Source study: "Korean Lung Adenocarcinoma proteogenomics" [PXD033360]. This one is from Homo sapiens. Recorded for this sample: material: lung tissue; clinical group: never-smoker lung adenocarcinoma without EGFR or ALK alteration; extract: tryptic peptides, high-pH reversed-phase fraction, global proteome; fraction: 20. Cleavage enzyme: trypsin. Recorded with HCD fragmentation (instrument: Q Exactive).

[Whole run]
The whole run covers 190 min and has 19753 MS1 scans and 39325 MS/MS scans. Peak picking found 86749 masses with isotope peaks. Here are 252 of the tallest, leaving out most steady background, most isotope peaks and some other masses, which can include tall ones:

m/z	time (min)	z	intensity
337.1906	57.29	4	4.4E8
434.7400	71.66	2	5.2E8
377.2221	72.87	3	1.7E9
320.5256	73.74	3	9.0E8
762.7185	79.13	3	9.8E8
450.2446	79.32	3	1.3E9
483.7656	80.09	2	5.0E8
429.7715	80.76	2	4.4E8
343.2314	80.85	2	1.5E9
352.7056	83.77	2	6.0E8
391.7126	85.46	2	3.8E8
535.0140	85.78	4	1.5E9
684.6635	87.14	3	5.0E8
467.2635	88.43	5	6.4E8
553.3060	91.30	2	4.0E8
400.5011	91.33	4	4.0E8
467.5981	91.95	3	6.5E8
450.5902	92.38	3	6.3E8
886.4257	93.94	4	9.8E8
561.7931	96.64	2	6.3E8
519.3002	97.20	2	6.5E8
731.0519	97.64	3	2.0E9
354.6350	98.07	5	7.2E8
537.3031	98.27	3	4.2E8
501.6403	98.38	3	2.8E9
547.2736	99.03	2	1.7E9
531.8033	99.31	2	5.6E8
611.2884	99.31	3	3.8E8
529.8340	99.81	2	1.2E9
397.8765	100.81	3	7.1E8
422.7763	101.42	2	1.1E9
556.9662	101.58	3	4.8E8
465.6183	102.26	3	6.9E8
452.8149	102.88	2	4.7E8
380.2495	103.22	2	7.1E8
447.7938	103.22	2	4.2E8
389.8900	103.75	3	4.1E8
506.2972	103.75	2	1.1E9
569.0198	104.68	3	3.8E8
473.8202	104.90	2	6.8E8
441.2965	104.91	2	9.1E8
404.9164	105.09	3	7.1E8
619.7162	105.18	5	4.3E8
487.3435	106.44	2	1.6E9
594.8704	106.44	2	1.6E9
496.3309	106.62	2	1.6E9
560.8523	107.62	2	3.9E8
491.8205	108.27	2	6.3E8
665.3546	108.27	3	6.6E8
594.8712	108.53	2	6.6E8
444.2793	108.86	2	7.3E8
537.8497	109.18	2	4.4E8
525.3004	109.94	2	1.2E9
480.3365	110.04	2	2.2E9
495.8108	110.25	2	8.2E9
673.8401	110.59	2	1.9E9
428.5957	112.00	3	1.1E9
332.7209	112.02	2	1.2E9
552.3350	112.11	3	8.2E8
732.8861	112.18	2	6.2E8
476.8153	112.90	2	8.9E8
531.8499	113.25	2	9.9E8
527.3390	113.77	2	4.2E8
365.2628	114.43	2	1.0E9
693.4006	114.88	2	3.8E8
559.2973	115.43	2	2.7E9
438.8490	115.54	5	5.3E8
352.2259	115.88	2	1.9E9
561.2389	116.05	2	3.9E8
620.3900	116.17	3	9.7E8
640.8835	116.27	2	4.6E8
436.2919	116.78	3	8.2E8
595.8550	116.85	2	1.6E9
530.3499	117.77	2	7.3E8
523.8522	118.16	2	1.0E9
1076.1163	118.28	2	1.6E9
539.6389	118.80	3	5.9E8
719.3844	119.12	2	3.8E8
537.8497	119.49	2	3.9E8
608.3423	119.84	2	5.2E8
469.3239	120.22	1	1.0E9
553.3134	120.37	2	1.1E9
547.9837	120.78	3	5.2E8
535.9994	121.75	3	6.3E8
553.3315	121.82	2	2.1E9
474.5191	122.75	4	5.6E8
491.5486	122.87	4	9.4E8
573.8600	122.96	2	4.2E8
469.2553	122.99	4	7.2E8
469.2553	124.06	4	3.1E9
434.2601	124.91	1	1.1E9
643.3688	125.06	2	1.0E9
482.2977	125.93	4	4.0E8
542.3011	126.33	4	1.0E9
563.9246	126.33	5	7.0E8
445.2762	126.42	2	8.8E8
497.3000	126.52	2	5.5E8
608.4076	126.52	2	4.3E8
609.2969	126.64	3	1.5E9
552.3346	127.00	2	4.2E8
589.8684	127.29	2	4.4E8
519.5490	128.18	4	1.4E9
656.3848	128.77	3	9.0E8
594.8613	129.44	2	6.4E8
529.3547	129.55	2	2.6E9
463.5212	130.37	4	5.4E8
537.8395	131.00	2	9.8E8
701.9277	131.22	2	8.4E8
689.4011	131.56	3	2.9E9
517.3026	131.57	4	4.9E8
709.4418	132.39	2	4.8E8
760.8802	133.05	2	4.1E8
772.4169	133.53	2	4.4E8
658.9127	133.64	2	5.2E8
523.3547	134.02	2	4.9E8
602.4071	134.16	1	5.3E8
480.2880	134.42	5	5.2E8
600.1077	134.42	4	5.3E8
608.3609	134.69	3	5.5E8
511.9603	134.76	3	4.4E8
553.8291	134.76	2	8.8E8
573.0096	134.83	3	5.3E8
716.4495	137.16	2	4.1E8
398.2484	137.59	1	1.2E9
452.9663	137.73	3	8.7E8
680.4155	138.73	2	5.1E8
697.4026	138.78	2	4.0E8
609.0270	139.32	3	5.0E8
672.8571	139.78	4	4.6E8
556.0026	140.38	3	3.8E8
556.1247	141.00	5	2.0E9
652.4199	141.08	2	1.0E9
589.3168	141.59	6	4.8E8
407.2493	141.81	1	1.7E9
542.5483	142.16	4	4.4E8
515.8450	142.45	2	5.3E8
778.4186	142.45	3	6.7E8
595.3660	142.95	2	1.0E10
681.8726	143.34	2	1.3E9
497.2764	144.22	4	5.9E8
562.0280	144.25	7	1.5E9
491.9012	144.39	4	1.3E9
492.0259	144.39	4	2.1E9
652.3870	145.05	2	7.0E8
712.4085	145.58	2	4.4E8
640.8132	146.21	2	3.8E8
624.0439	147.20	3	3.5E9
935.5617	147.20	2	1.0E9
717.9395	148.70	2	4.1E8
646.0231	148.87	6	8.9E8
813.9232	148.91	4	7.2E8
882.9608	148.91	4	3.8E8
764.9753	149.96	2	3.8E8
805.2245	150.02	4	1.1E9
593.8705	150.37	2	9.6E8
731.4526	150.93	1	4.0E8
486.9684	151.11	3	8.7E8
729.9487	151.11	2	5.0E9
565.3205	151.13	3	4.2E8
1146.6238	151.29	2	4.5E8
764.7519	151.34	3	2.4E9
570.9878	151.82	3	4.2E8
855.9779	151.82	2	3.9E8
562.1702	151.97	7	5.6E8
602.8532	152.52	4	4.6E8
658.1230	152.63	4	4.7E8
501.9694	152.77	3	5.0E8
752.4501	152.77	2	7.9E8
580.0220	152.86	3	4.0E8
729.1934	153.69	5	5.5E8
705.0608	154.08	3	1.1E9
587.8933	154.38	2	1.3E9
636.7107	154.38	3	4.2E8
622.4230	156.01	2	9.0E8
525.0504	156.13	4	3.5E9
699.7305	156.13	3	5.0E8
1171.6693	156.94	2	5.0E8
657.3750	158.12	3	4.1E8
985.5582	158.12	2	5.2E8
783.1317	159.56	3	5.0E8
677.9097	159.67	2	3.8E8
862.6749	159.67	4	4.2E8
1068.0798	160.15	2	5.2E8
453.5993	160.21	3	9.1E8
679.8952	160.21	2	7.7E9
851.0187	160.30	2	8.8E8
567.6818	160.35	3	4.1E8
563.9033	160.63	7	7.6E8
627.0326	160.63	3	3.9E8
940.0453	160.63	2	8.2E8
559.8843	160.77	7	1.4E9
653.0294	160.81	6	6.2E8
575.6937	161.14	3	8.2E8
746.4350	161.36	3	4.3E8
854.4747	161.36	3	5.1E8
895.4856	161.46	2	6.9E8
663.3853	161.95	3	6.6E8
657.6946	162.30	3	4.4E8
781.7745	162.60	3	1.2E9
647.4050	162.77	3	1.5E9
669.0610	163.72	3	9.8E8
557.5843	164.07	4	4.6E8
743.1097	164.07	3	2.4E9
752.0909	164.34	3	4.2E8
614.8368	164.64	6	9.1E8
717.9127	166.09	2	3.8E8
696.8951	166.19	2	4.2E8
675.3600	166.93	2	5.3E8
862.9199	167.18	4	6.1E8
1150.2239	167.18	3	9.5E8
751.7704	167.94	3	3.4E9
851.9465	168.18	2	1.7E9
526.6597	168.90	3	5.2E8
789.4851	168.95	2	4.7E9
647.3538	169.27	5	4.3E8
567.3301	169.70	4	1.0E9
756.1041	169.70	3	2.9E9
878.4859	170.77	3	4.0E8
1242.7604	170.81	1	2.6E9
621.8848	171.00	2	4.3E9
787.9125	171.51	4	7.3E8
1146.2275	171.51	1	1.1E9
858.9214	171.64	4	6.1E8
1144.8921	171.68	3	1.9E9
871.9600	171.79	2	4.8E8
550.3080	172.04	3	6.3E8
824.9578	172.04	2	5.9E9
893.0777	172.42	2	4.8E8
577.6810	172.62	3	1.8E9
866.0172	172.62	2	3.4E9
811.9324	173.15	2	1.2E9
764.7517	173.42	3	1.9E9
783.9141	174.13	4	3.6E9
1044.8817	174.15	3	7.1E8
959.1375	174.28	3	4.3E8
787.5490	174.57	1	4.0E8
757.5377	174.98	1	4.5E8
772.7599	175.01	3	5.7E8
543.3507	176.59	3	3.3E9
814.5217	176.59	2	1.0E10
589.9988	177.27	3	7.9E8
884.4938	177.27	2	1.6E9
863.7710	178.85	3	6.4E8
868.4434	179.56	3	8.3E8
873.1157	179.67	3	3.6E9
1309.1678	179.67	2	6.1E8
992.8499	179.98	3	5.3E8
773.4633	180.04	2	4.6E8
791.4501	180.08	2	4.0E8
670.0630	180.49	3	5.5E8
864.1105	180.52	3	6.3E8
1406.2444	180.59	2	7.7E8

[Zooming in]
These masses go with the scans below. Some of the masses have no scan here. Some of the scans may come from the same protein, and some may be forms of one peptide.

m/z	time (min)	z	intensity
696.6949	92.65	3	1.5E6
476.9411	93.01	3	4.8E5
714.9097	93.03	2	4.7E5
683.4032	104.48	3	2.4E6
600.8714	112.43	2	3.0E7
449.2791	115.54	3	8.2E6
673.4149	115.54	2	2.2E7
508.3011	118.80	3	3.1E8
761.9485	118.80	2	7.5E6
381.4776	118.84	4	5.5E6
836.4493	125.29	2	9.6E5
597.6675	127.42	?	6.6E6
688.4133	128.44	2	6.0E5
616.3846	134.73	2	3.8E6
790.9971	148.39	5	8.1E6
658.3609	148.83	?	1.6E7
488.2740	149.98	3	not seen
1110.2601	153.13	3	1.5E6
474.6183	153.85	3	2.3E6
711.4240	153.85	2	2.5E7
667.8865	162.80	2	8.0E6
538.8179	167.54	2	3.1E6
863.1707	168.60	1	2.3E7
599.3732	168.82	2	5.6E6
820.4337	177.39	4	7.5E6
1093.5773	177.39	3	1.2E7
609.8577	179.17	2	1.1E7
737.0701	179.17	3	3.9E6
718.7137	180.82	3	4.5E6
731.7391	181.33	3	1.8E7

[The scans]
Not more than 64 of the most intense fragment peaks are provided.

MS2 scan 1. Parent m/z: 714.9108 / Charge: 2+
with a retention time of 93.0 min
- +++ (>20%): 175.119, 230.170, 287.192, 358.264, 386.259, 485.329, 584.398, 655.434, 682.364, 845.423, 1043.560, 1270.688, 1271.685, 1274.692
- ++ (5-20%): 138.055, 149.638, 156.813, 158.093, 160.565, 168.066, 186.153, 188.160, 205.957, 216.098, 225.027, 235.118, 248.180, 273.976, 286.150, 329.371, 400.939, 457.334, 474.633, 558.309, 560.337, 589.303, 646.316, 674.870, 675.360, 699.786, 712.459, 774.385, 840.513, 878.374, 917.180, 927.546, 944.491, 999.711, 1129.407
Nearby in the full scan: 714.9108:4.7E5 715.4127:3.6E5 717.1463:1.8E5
Interpreted peaks:
175.12 y1
589.30 y6
774.39 y8
845.42 y9
944.49 y10
1043.56 y11
287.19 b1
386.26 b2
485.33 b3
584.40 b4
655.43 b5
712.46 b6
840.51 b7
927.55 b8
158.09 y1-NH3
286.15 y3-NH3
358.26 a2
457.33 a3
216.10 int. QS
230.17 tag ion
Candidates, best first:
- [+229.1629]-GVVVAGQSQAGAR (high)
Protein: Ataxin-1-like (ATXN1L, P0C7T5)

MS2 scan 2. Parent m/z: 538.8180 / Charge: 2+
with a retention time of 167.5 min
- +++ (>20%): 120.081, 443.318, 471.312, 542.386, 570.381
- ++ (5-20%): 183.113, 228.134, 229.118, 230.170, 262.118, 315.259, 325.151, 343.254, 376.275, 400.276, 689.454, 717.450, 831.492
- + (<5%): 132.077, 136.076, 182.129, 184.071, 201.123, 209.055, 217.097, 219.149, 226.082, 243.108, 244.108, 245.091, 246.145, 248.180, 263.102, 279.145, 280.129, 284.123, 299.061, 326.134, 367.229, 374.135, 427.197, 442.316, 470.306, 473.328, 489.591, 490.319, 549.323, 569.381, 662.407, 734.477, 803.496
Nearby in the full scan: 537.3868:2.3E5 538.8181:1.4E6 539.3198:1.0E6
Interpreted peaks:
246.15 y2
343.25 b1
400.28 b2
471.31 b3
570.38 b4
717.45 b5
831.49 b6
228.13 y2-H2O
229.12 y2-NH3
315.26 a1
443.32 a3
542.39 a4
689.45 a5
803.50 a6
243.11 int. NQ
262.12 int. FN
120.08 Imm-F
230.17 tag ion
Candidates, best first:
- [+229.1629]-LGAVFNQV (high)
Protein: Splicing factor 3B subunit 3 (SF3B3, Q15393)

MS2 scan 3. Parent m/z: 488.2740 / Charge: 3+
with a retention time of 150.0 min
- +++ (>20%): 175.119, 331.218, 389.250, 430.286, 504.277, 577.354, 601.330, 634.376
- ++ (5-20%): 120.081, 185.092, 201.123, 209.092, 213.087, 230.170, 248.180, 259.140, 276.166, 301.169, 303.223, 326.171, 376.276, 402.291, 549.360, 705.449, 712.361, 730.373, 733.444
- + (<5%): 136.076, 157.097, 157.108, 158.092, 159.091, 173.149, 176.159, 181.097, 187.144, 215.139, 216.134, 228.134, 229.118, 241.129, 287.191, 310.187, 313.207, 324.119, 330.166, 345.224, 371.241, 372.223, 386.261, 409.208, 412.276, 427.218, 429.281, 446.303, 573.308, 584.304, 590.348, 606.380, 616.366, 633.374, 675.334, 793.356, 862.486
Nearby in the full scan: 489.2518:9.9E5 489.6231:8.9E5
Interpreted peaks:
175.12 y1
276.17 y2
389.25 y3
504.28 y4
601.33 y5
301.17 y5++
730.37 y6
331.22 b1
430.29 b2
577.35 b3
634.38 b4
733.44 b5
862.49 b6
157.11 y1-H2O
158.09 y1-NH3
259.14 y2-NH3
371.24 y3-H2O
372.22 y3-NH3
584.30 y5-NH3
712.36 y6-H2O
412.28 b2-H2O
616.37 b4-H2O
303.22 a1
402.29 a2
549.36 a3
606.38 a4
705.45 a5
157.10 int. GV
185.09 int. PD-CO
187.14 int. LT-CO
201.12 int. VE-CO
213.09 int. PD
215.14 int. LT
229.12 int. VE
326.17 int. VEP
330.17 int. DLT
427.22 int. PDLT
120.08 Imm-F
230.17 tag ion
Candidates, best first:
- [+229.1629]-TVFGVEPDLTR (high)
Protein: Cytosolic non-specific dipeptidase (CNDP2, Q96KP4)

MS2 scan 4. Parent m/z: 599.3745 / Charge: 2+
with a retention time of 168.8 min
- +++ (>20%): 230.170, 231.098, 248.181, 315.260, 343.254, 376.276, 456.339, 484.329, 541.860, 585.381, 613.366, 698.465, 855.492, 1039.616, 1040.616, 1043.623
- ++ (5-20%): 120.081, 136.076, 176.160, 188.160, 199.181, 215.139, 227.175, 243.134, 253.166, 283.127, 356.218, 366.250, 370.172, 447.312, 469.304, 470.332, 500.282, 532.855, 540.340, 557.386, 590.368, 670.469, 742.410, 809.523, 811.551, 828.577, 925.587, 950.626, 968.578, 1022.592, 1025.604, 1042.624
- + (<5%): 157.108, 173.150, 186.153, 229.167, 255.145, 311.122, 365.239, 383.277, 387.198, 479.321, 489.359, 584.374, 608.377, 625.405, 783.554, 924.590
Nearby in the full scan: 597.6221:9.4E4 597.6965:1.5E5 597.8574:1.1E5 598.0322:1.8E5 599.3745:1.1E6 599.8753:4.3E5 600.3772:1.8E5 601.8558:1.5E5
Interpreted peaks:
231.10 y2
387.20 y3
500.28 y4
613.37 y5
742.41 y6
855.49 y7
343.25 b1
456.34 b2
585.38 b3
698.47 b4
811.55 b5
484.33 b6++
532.86 b7++
370.17 y3-NH3
950.63 b6-NH3
315.26 a1
557.39 a3
670.47 a4
783.55 a5
590.37 precursor-H2O++
199.18 int. LL-CO
215.14 int. LE-CO
227.18 int. LL
243.13 int. LE
356.22 int. LEL
383.28 int. LLR
469.30 int. LELL
230.17 tag ion
Candidates, best first:
- [+229.1629]-ILELLRPD (high)
Protein: Splicing factor 3B subunit 3 (SF3B3, Q15393)

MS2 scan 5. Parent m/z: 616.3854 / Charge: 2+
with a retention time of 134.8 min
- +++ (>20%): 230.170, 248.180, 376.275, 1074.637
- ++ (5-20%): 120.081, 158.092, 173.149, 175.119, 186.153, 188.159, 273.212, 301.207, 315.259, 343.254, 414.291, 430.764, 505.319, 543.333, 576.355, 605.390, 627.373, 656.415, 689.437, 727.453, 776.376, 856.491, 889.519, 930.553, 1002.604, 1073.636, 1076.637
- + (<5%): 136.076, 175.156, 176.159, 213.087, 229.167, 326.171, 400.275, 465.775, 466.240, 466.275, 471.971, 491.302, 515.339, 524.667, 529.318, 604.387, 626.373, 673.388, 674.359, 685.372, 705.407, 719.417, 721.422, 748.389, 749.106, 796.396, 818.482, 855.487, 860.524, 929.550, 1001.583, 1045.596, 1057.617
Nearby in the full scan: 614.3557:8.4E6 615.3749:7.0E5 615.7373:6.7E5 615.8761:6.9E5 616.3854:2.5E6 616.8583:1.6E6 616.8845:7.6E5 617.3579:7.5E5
Interpreted peaks:
376.28 y1
505.32 y2
576.36 y3
689.44 y4
818.48 y5
889.52 y6
343.25 b1
414.29 b2
543.33 b3
656.42 b4
727.45 b5
856.49 b6
315.26 a1
515.34 a3
230.17 tag ion
Candidates, best first:
- [+229.1629]-IAELAEK[+229.1629] (fairly high)
Protein: AP-4 complex subunit epsilon-1 (AP4E1, Q9UPM8)

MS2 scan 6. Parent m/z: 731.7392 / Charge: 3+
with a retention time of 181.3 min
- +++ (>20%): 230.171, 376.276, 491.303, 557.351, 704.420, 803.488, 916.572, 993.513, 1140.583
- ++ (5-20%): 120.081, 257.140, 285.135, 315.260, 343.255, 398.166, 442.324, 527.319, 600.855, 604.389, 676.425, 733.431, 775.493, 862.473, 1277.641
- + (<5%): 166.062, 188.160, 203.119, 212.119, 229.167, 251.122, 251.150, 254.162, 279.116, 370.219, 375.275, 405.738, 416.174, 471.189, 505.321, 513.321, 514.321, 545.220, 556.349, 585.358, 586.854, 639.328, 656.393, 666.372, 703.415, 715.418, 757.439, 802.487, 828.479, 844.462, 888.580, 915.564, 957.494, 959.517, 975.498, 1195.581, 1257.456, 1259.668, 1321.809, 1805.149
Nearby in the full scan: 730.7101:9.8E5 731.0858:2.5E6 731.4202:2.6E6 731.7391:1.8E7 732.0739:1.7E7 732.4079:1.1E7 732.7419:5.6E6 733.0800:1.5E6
Interpreted peaks:
376.28 y1
491.30 y2
604.39 y3
733.43 y4
862.47 y5
993.51 y6
1140.58 y7
1277.64 y8
639.33 y8++
343.26 b1
442.32 b2
557.35 b3
704.42 b4
803.49 b5
916.57 b6
527.32 b7++
600.86 b8++
666.37 b9++
715.42 y4-H2O
844.46 y5-H2O
975.50 y6-H2O
315.26 a1
676.43 a4
775.49 a5
888.58 a6
251.12 int. FM-CO
251.15 int. IH
257.14 int. HF-CO
279.12 int. FM
285.14 int. HF
416.17 int. HFM
545.22 int. HFME
120.08 Imm-F
230.17 tag ion
Candidates, best first:
- [+229.1629]-LVDFVIHFMEEIDK[+229.1629] (high)
Protein: Actin-related protein 2/3 complex subunit 4 (ARPC4, P59998)

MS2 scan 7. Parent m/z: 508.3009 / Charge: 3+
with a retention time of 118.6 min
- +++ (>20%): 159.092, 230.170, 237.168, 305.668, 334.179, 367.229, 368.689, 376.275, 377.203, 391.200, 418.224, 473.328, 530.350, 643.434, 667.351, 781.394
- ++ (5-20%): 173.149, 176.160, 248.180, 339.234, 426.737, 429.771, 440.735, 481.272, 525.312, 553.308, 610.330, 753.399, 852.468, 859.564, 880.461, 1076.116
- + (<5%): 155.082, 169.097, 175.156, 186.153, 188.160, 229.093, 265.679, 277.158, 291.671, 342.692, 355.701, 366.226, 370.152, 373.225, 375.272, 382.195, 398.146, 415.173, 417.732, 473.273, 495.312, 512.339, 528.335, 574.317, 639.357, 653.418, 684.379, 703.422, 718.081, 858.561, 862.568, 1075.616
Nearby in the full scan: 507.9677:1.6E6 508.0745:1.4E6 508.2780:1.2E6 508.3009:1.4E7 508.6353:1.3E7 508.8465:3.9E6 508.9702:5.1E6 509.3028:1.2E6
Interpreted peaks:
376.28 y1
473.33 y2
237.17 y2++
530.35 y3
265.68 y3++
643.43 y4
367.23 b1
553.31 b2
277.16 b2++
610.33 b3
305.67 b3++
667.35 b4
334.18 b4++
781.39 b5
391.20 b5++
880.46 b6
440.74 b6++
574.32 b9++
512.34 y3-H2O
382.20 b5-H2O++
339.23 a1
525.31 a2
639.36 a4
753.40 a5
852.47 a6
155.08 int. GP
229.09 int. GGN
415.17 int. WGGN
159.09 Imm-W
230.17 tag ion
Candidates, best first:
- [+229.1629]-HWGGNVLGPK[+229.1629] (high)
Protein: Large ribosomal subunit protein eL8 (RPL7A, P62424)

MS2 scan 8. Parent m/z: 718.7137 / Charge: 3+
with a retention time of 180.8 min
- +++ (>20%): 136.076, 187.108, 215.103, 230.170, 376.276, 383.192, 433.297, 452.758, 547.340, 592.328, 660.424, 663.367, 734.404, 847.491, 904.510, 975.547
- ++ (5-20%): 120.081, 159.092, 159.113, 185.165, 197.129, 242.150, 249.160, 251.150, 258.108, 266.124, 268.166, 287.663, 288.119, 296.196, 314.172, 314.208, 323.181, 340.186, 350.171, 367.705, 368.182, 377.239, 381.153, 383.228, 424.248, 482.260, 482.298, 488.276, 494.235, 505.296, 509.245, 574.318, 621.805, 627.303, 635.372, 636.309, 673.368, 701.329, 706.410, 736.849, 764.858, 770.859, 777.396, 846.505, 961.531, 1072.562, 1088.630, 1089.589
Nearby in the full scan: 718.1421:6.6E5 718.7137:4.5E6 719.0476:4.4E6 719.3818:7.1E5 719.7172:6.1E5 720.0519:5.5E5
Interpreted peaks:
377.24 b1
505.30 b2
592.33 b3
663.37 b4
734.40 b5
847.49 b6
904.51 b7
975.55 b8
1088.63 b9
488.28 b2-NH3
574.32 b3-H2O
635.37 a4
706.41 a5
242.15 int. AIG
288.12 int. EAS
120.08 Imm-F
136.08 Imm-Y
230.17 tag ion
Candidates, best first:
- [+229.1629]-FQSAAIGALQEASEAYLVG (high)
Protein: Histone H3.3 (H3-3A, P84243)

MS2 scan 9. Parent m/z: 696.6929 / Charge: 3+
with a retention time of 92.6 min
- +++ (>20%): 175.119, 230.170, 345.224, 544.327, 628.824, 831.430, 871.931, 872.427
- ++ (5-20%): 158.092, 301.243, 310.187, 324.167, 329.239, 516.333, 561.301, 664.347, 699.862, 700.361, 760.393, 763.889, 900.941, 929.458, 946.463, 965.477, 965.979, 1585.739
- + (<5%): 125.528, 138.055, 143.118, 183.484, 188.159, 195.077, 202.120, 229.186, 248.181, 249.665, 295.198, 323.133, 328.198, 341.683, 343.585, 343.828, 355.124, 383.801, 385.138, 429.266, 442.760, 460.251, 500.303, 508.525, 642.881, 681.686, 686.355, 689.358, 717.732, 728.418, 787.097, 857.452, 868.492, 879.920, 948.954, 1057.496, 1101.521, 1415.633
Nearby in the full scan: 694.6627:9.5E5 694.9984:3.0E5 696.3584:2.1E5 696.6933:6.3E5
Interpreted peaks:
175.12 y1
345.22 y3
460.25 y4
561.30 y5
689.36 y6
760.39 y7
831.43 y8
946.46 y9
879.92 y17++
329.24 b1
544.33 b4
728.42 b6
442.76 b7++
628.82 b10++
664.35 b11++
699.86 b12++
763.89 b13++
871.93 b15++
158.09 y1-NH3
328.20 y3-NH3
1057.50 y10-NH3
301.24 a1
516.33 a4
230.17 tag ion
700.36 b12++ M+1
872.43 b15++ M+1
Candidates, best first:
- [+229.1629]-VGGTPSREQDAAQTDGLR selected as M+1 (high)
Protein: Synaptopodin-2 (SYNPO2, Q9UMS6)

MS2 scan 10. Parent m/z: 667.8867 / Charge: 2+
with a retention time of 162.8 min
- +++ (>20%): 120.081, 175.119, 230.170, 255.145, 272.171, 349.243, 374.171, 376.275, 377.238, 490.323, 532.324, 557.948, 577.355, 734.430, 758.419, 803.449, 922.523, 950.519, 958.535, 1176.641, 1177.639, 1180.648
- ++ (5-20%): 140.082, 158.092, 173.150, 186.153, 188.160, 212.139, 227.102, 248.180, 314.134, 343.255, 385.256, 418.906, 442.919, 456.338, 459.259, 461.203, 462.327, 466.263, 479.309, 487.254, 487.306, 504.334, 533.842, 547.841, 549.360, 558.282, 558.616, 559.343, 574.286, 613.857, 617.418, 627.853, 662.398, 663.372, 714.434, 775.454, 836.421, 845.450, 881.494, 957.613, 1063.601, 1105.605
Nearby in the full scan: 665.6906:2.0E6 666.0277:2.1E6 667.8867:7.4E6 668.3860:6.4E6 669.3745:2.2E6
Interpreted peaks:
175.12 y1
272.17 y2
385.26 y3
532.32 y4
758.42 y6
845.45 y7
958.54 y8
377.24 b1
490.32 b2
577.36 b3
803.45 b5
950.52 b6
1063.60 b7
158.09 y1-NH3
255.15 y2-NH3
559.34 b3-H2O
349.24 a1
462.33 a2
549.36 a3
775.45 a5
922.52 a6
227.10 int. PE
314.13 int. SPE
374.17 int. PEF
461.20 int. SPEF
487.25 int. PEFI
120.08 Imm-F
230.17 tag ion
Candidates, best first:
- [+229.1629]-FLSPEFIPR (high)
Protein: Large ribosomal subunit protein bL19m (MRPL19, P49406)

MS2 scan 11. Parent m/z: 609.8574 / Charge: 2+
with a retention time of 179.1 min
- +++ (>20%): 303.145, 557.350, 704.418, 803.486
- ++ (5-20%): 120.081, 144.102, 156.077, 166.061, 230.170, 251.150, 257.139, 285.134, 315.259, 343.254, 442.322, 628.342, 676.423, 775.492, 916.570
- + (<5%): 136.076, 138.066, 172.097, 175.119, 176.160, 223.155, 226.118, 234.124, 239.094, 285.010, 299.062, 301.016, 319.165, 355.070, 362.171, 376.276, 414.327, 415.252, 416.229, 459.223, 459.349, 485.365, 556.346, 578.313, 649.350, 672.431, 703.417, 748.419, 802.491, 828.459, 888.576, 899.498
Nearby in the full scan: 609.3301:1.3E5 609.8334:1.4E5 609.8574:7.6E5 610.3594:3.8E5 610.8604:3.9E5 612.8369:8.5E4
Compared with scan 6, this peptide measures about 974.50 Da lighter. The peaks in common include scan 6's b1, b2, b3, b4, b5 and b6. Shifted by that mass: scan 6's y8 to 303.15 (y2 here).
Interpreted peaks:
303.15 y2
416.23 y3
343.25 b1
442.32 b2
557.35 b3
704.42 b4
803.49 b5
916.57 b6
285.13 y2-H2O
315.26 a1
414.33 a2
676.42 a4
775.49 a5
888.58 a6
223.16 int. IH-CO
251.15 int. IH
362.17 int. VDF
120.08 Imm-F
230.17 tag ion
Candidates, best first:
- [+229.1629]-LVDFVIHF (high)
Protein: Actin-related protein 2/3 complex subunit 4 (ARPC4, P59998)

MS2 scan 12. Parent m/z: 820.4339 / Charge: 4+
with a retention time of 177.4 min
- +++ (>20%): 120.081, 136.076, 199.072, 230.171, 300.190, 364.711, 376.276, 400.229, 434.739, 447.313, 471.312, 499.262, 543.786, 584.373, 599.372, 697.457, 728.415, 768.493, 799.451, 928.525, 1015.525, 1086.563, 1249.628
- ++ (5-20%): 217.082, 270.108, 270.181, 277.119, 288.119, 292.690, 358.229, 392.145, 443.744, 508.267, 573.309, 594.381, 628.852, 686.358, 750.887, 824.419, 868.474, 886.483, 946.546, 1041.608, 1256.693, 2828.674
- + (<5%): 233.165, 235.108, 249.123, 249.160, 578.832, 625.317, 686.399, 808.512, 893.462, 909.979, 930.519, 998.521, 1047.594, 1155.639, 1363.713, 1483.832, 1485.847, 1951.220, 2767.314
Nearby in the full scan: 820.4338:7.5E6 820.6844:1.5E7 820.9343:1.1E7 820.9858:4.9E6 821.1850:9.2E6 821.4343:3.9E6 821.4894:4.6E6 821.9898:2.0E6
Interpreted peaks:
376.28 y1
447.31 y2
584.37 y3
292.69 y3++
697.46 y4
768.49 y5
928.53 y6
1041.61 y7
1256.69 y9
628.85 y9++
750.89 y11++
824.42 y12++
358.23 b2
471.31 b3
599.37 b4
728.42 b5
799.45 b6
886.48 b7
1015.53 b8
1086.56 b9
1249.63 b10
868.47 b7-H2O
199.07 int. SE-H2O
217.08 int. SE
235.11 int. AY
249.12 int. FE-CO
270.11 int. EAS-H2O
270.18 int. LVG
277.12 int. FE
288.12 int. EAS
392.15 int. FED
120.08 Imm-F
136.08 Imm-Y
230.17 tag ion
Candidates, best first:
- [+229.1629]-GALQEASEAYLVGLFEDTNLC[+57.0215]AIHAK[+229.1629] (high)
Protein: Histone H3.3 (H3-3A, P84243)

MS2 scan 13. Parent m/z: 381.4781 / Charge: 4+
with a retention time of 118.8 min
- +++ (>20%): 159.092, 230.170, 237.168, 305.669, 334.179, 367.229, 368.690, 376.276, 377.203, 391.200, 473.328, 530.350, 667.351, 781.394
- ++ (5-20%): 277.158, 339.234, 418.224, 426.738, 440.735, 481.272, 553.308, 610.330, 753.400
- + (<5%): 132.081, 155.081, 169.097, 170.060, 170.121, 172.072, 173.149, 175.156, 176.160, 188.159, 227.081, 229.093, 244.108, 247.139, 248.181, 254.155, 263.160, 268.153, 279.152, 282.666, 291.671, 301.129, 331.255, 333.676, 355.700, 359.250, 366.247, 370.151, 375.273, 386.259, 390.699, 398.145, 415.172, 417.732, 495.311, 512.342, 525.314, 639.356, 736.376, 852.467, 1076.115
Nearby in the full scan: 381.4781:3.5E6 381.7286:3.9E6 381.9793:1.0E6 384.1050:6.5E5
Same neutral mass as scan 7, in a different charge state and at about the same time. Recurring here: scan 7's b4++, b5, b5++, b6++, y1, y2, y2++ and y3.
Interpreted peaks:
376.28 y1
473.33 y2
237.17 y2++
530.35 y3
367.23 b1
553.31 b2
277.16 b2++
610.33 b3
305.67 b3++
667.35 b4
334.18 b4++
781.39 b5
391.20 b5++
440.74 b6++
359.25 y1-NH3
512.34 y3-H2O
268.15 b2-H2O++
339.23 a1
525.31 a2
639.36 a4
753.40 a5
155.08 int. GP
172.07 int. GN
229.09 int. GGN
244.11 int. WG
301.13 int. WGG
415.17 int. WGGN
159.09 Imm-W
230.17 tag ion
Candidates, best first:
- [+229.1629]-HWGGNVLGPK[+229.1629] (high)
Protein: Large ribosomal subunit protein eL8 (RPL7A, P62424)

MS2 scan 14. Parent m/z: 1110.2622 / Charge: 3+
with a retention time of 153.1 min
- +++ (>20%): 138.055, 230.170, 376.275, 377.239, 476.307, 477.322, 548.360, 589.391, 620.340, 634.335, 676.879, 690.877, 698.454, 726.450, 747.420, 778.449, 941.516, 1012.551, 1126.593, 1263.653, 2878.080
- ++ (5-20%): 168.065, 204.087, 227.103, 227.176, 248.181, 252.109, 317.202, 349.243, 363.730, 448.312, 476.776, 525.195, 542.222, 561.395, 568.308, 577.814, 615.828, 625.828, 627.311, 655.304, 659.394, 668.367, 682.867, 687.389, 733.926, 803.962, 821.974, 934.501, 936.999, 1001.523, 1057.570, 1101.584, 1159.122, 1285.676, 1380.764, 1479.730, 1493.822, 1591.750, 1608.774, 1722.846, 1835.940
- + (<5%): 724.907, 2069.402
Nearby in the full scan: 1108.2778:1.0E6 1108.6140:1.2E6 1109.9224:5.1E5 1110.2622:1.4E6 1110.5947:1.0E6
Interpreted peaks:
376.28 y1
477.32 y2
548.36 y3
778.45 y5
941.52 y6
1012.55 y7
1126.59 y8
1263.65 y9
1479.73 y11
1608.77 y12
377.24 b1
476.31 b2
589.39 b3
726.45 b4
363.73 b4++
476.78 b6++
634.34 b9++
690.88 b10++
1493.82 b11
747.42 b11++
803.96 b12++
1101.58 b17++
659.39 y4-H2O
1591.75 y12-NH3
568.31 b8-H2O++
625.83 b9-NH3++
349.24 a1
448.31 a2
561.40 a3
698.45 a4
227.10 int. PE
227.18 int. LI
252.11 int. HN
542.22 int. PESNN
655.30 int. PESNNL
230.17 tag ion
Candidates, best first:
- [+229.1629]-FVIHPESNNLIIIETDHNAYTEATK[+229.1629] selected as M+1 (high)
Protein: Splicing factor 3B subunit 3 (SF3B3, Q15393)

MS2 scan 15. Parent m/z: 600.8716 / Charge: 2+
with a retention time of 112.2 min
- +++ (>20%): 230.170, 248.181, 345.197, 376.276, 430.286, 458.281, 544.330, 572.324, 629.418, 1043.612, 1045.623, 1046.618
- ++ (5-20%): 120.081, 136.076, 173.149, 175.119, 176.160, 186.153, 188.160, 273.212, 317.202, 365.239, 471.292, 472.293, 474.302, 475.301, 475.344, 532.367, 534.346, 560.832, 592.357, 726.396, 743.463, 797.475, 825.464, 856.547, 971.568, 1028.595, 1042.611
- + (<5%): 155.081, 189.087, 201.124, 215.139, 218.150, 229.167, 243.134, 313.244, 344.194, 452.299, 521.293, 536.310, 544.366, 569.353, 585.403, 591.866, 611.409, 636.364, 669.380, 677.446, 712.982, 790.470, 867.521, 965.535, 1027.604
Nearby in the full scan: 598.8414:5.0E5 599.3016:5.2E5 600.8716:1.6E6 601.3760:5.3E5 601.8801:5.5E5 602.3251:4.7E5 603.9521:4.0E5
Interpreted peaks:
376.28 y1
475.34 y2
532.37 y3
629.42 y4
743.46 y5
856.55 y6
345.20 b1
458.28 b2
572.32 b3
669.38 b4
726.40 b5
825.46 b6
611.41 y4-H2O
317.20 a1
430.29 a2
544.33 a3
797.48 a6
591.87 precursor-H2O++
592.36 precursor-NH3++
155.08 int. PG
230.17 tag ion
Candidates, best first:
- [+229.1629]-DLNPGVK[+229.1629] (high)
Protein: LIM and cysteine-rich domains protein 1 (LMCD1, Q9NZU5)

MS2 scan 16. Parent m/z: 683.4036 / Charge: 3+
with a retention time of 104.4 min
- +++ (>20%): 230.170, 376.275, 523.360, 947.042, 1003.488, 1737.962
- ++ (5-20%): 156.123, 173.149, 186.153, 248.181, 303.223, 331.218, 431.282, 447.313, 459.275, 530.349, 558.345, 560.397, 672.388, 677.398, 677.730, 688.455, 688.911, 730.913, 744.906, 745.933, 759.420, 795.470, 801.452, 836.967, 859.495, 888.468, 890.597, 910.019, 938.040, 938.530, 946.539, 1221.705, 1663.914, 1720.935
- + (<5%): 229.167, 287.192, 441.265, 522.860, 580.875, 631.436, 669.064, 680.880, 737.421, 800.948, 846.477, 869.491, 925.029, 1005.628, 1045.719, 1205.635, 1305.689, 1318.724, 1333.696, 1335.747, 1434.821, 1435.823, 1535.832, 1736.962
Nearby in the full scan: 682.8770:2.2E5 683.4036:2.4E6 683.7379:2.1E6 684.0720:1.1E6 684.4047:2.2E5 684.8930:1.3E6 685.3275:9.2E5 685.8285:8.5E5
Interpreted peaks:
376.28 y1
447.31 y2
560.40 y3
631.44 y4
688.46 y5
1045.72 y6
523.36 y6++
580.88 y7++
688.91 y9++
745.93 y10++
795.47 y11++
859.50 y12++
331.22 b1
459.28 b2
558.35 b3
672.39 b4
759.42 b5
888.47 b6
1003.49 b7
680.88 b8++
744.91 b10++
801.45 b11++
836.97 b12++
737.42 y10-NH3++
441.27 b2-H2O
303.22 a1
431.28 a2
530.35 a3
677.40 precursor-H2O+++
677.73 precursor-NH3+++
230.17 tag ion
Candidates, best first:
- [+229.1629]-TQVNSEDK[+229.1629]GALAK[+229.1629] (high)
Protein: Large ribosomal subunit protein eL8 (RPL7A, P62424)

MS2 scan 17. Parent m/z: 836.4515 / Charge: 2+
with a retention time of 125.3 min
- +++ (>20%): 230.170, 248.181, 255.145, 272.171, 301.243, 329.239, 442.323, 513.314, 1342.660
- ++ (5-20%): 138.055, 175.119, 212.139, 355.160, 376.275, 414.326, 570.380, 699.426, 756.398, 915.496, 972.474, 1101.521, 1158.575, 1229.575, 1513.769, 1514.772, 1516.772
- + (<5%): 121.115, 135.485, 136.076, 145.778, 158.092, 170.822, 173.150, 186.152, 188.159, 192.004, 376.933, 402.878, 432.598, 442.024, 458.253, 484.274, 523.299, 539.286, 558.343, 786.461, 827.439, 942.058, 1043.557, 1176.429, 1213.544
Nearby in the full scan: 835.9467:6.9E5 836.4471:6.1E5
Interpreted peaks:
175.12 y1
272.17 y2
513.31 y5
756.40 y8
972.47 y10
1101.52 y11
1229.58 y12
1342.66 y13
329.24 b1
442.32 b2
570.38 b3
699.43 b4
786.46 b5
915.50 b6
1043.56 b8
1158.58 b9
158.09 y1-NH3
255.15 y2-NH3
301.24 a1
414.33 a2
827.44 precursor-NH3++
230.17 tag ion
Candidates, best first:
- [+229.1629]-VIQESEAGDAGLPR selected as M+1 (high)
Protein: Synaptopodin-2 (SYNPO2, Q9UMS6)

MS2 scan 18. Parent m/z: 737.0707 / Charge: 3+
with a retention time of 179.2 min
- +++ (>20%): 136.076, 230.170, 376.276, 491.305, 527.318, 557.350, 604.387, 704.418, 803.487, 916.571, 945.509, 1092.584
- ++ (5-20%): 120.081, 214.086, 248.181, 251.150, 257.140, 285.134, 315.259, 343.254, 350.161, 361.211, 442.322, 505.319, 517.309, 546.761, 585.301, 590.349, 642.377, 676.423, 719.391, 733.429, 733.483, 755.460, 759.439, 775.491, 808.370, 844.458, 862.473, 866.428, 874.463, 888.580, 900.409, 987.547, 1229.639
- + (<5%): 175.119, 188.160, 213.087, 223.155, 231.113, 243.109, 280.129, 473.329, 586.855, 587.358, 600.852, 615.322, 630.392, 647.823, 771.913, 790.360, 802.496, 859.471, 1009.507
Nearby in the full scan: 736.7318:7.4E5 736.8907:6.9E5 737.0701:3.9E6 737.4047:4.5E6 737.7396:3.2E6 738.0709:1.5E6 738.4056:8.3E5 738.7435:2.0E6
Compared with scan 6, the neutral mass is about 15.99 Da heavier. The peaks in common include scan 6's b6, b7++, b8++, y1, y2, y3, y4 and y5. Moved by the same mass: scan 6's y6 to 1009.51.
Interpreted peaks:
376.28 y1
491.31 y2
604.39 y3
733.43 y4
862.47 y5
1009.51 y6
343.25 b1
442.32 b2
557.35 b3
704.42 b4
803.49 b5
916.57 b6
527.32 b7++
600.85 b8++
587.36 y3-NH3
844.46 y5-H2O
945.51 y6-CH4SO
1092.58 y7-CH4SO
1229.64 y8-CH4SO
315.26 a1
676.42 a4
775.49 a5
888.58 a6
223.16 int. IH-CO
251.15 int. IH
257.14 int. HF-CO
285.13 int. HF
120.08 Imm-F
230.17 tag ion
Candidates, best first:
- [+229.1629]-LVDFVIHFM[+15.9949]EEIDK[+229.1629] (high)
Protein: Actin-related protein 2/3 complex subunit 4 (ARPC4, P59998)

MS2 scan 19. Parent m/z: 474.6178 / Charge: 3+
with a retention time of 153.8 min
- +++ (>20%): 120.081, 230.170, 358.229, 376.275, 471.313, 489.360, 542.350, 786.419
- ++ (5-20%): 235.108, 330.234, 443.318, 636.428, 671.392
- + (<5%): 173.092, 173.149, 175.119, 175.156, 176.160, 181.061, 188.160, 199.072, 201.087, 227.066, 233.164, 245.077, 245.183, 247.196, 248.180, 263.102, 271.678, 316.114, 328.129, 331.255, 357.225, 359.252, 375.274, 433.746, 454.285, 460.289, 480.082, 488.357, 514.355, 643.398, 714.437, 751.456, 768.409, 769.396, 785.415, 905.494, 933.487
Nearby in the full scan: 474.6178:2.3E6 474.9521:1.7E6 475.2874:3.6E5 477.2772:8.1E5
Interpreted peaks:
376.28 y1
489.36 y2
245.18 y2++
636.43 y3
751.46 y4
358.23 b1
471.31 b2
542.35 b3
671.39 b4
786.42 b5
933.49 b6
359.25 y1-NH3
454.29 b2-NH3
768.41 b5-H2O
769.40 b5-NH3
330.23 a1
443.32 a2
514.36 a3
643.40 a4
905.49 a6
173.09 int. AE-CO
201.09 int. AE
227.07 int. ED-H2O
235.11 int. DF-CO
245.08 int. ED
263.10 int. DF
316.11 int. AED
120.08 Imm-F
230.17 tag ion
Candidates, best first:
- [+229.1629]-QLAEDFLK[+229.1629] (high)
Protein: Probable ATP-dependent RNA helicase DDX5 (DDX5, P17844)

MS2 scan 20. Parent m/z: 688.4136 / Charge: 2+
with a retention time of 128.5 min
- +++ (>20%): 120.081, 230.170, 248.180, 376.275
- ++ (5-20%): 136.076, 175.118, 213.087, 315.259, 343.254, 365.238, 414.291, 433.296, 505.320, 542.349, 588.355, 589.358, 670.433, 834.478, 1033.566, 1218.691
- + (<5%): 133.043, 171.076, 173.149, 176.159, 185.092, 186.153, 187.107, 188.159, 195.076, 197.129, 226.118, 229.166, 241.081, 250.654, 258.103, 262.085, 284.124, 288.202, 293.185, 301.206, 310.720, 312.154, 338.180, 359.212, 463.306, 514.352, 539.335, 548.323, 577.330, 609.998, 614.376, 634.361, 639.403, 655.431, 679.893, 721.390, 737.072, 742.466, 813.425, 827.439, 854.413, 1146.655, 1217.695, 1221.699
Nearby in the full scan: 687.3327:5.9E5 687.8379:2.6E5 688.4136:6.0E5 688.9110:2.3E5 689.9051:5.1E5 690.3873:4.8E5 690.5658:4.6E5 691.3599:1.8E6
Interpreted peaks:
376.28 y1
505.32 y2
634.36 y3
721.39 y4
834.48 y5
1033.57 y7
343.25 b1
414.29 b2
542.35 b3
655.43 b4
742.47 b5
315.26 a1
514.35 a3
679.89 precursor-NH3++
230.17 tag ion
Candidates, best first:
- [+229.1629]-LAQLSEEK[+229.1629] (high)
Protein: Caspase recruitment domain-containing protein 10 (CARD10, Q9BWT7)

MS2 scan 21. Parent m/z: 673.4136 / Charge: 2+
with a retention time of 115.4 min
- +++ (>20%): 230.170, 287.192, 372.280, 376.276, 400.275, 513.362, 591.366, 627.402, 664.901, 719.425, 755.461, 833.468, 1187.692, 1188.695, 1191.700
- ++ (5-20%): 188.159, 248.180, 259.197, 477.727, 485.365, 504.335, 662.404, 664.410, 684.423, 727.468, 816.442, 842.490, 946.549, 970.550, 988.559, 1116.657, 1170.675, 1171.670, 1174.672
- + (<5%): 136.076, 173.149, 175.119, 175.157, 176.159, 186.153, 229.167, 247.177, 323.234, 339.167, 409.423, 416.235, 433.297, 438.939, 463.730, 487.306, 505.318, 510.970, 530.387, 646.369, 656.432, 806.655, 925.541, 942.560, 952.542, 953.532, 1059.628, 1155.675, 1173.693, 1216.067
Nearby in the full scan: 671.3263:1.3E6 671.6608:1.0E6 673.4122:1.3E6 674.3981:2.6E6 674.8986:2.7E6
Interpreted peaks:
376.28 y1
504.34 y2
591.37 y3
662.40 y4
719.43 y5
833.47 y6
946.55 y7
1059.63 y8
287.19 b1
400.28 b2
513.36 b3
627.40 b4
684.42 b5
755.46 b6
842.49 b7
970.55 b8
487.31 y2-NH3
816.44 y6-NH3
952.54 b8-H2O
953.53 b8-NH3
259.20 a1
372.28 a2
485.37 a3
656.43 a5
727.47 a6
942.56 a8
664.41 precursor-H2O++
664.90 precursor-NH3++
230.17 tag ion
Candidates, best first:
- [+229.1629]-GLLNGASQK[+229.1629] (high)
Protein: Splicing factor 3B subunit 3 (SF3B3, Q15393)

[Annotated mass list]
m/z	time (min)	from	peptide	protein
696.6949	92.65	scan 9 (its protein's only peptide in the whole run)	[+229.1629]-VGGTPSREQDAAQTDGLR selected as M+1	SYNPO2 (rests on one peptide)
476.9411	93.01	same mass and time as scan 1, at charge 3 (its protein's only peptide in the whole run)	[+229.1629]-GVVVAGQSQAGAR	ATXN1L (rests on one peptide)
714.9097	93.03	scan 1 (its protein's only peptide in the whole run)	[+229.1629]-GVVVAGQSQAGAR	ATXN1L (rests on one peptide)
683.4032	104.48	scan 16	[+229.1629]-TQVNSEDK[+229.1629]GALAK[+229.1629]	RPL7A
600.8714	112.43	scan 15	[+229.1629]-DLNPGVK[+229.1629]	LMCD1
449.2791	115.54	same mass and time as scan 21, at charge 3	[+229.1629]-GLLNGASQK[+229.1629]	SF3B3
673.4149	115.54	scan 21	[+229.1629]-GLLNGASQK[+229.1629]	SF3B3
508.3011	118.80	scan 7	[+229.1629]-HWGGNVLGPK[+229.1629]	RPL7A
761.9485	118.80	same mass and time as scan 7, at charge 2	[+229.1629]-HWGGNVLGPK[+229.1629]	RPL7A
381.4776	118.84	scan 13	[+229.1629]-HWGGNVLGPK[+229.1629]	RPL7A
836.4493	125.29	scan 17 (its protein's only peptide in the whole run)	[+229.1629]-VIQESEAGDAGLPR selected as M+1	SYNPO2 (rests on one peptide)
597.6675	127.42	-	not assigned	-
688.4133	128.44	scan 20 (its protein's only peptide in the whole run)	[+229.1629]-LAQLSEEK[+229.1629]	CARD10 (rests on one peptide)
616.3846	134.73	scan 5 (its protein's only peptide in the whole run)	[+229.1629]-IAELAEK[+229.1629]	AP4E1 (rests on one peptide)
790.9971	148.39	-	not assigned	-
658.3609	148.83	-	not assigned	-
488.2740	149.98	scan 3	[+229.1629]-TVFGVEPDLTR	CNDP2
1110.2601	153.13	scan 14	[+229.1629]-FVIHPESNNLIIIETDHNAYTEATK[+229.1629] selected as M+1	SF3B3
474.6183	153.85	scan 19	[+229.1629]-QLAEDFLK[+229.1629]	DDX5
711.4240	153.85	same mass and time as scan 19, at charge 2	[+229.1629]-QLAEDFLK[+229.1629]	DDX5
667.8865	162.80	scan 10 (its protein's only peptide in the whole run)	[+229.1629]-FLSPEFIPR	MRPL19 (rests on one peptide)
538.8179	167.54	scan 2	[+229.1629]-LGAVFNQV	SF3B3
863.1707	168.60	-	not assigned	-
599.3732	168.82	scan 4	[+229.1629]-ILELLRPD	SF3B3
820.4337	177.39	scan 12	[+229.1629]-GALQEASEAYLVGLFEDTNLC[+57.0215]AIHAK[+229.1629]	H3-3A
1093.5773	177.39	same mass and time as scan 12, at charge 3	[+229.1629]-GALQEASEAYLVGLFEDTNLC[+57.0215]AIHAK[+229.1629]	H3-3A
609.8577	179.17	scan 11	[+229.1629]-LVDFVIHF	ARPC4
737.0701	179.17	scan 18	[+229.1629]-LVDFVIHFM[+15.9949]EEIDK[+229.1629]	ARPC4
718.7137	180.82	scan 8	[+229.1629]-FQSAAIGALQEASEAYLVG	H3-3A
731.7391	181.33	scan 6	[+229.1629]-LVDFVIHFMEEIDK[+229.1629]	ARPC4

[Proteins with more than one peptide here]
- Scans 2, 4, 14 and 21: 4 peptides of Splicing factor 3B subunit 3 (SF3B3, Q15393). These scans cover residues 37-44, 770-777, 788-812 and 1080-1088 of its 1217 residues.
- Scans 6, 11 and 18: 2 peptides of Actin-related protein 2/3 complex subunit 4 (ARPC4, P59998). These scans cover residues 131-144 of its 168 residues.
- Scans 7, 13 and 16: 2 peptides of Large ribosomal subunit protein eL8 (RPL7A, P62424). These scans cover residues 205-217 and 236-245 of its 266 residues.
- Scans 8 and 12: 2 peptides of Histone H3.3 (H3-3A, P84243). These scans cover residues 85-116 of its 136 residues.
- Scans 9 and 17: 2 peptides of Synaptopodin-2 (SYNPO2, Q9UMS6). These scans cover residues 270-283 and 514-531 of its 1093 residues.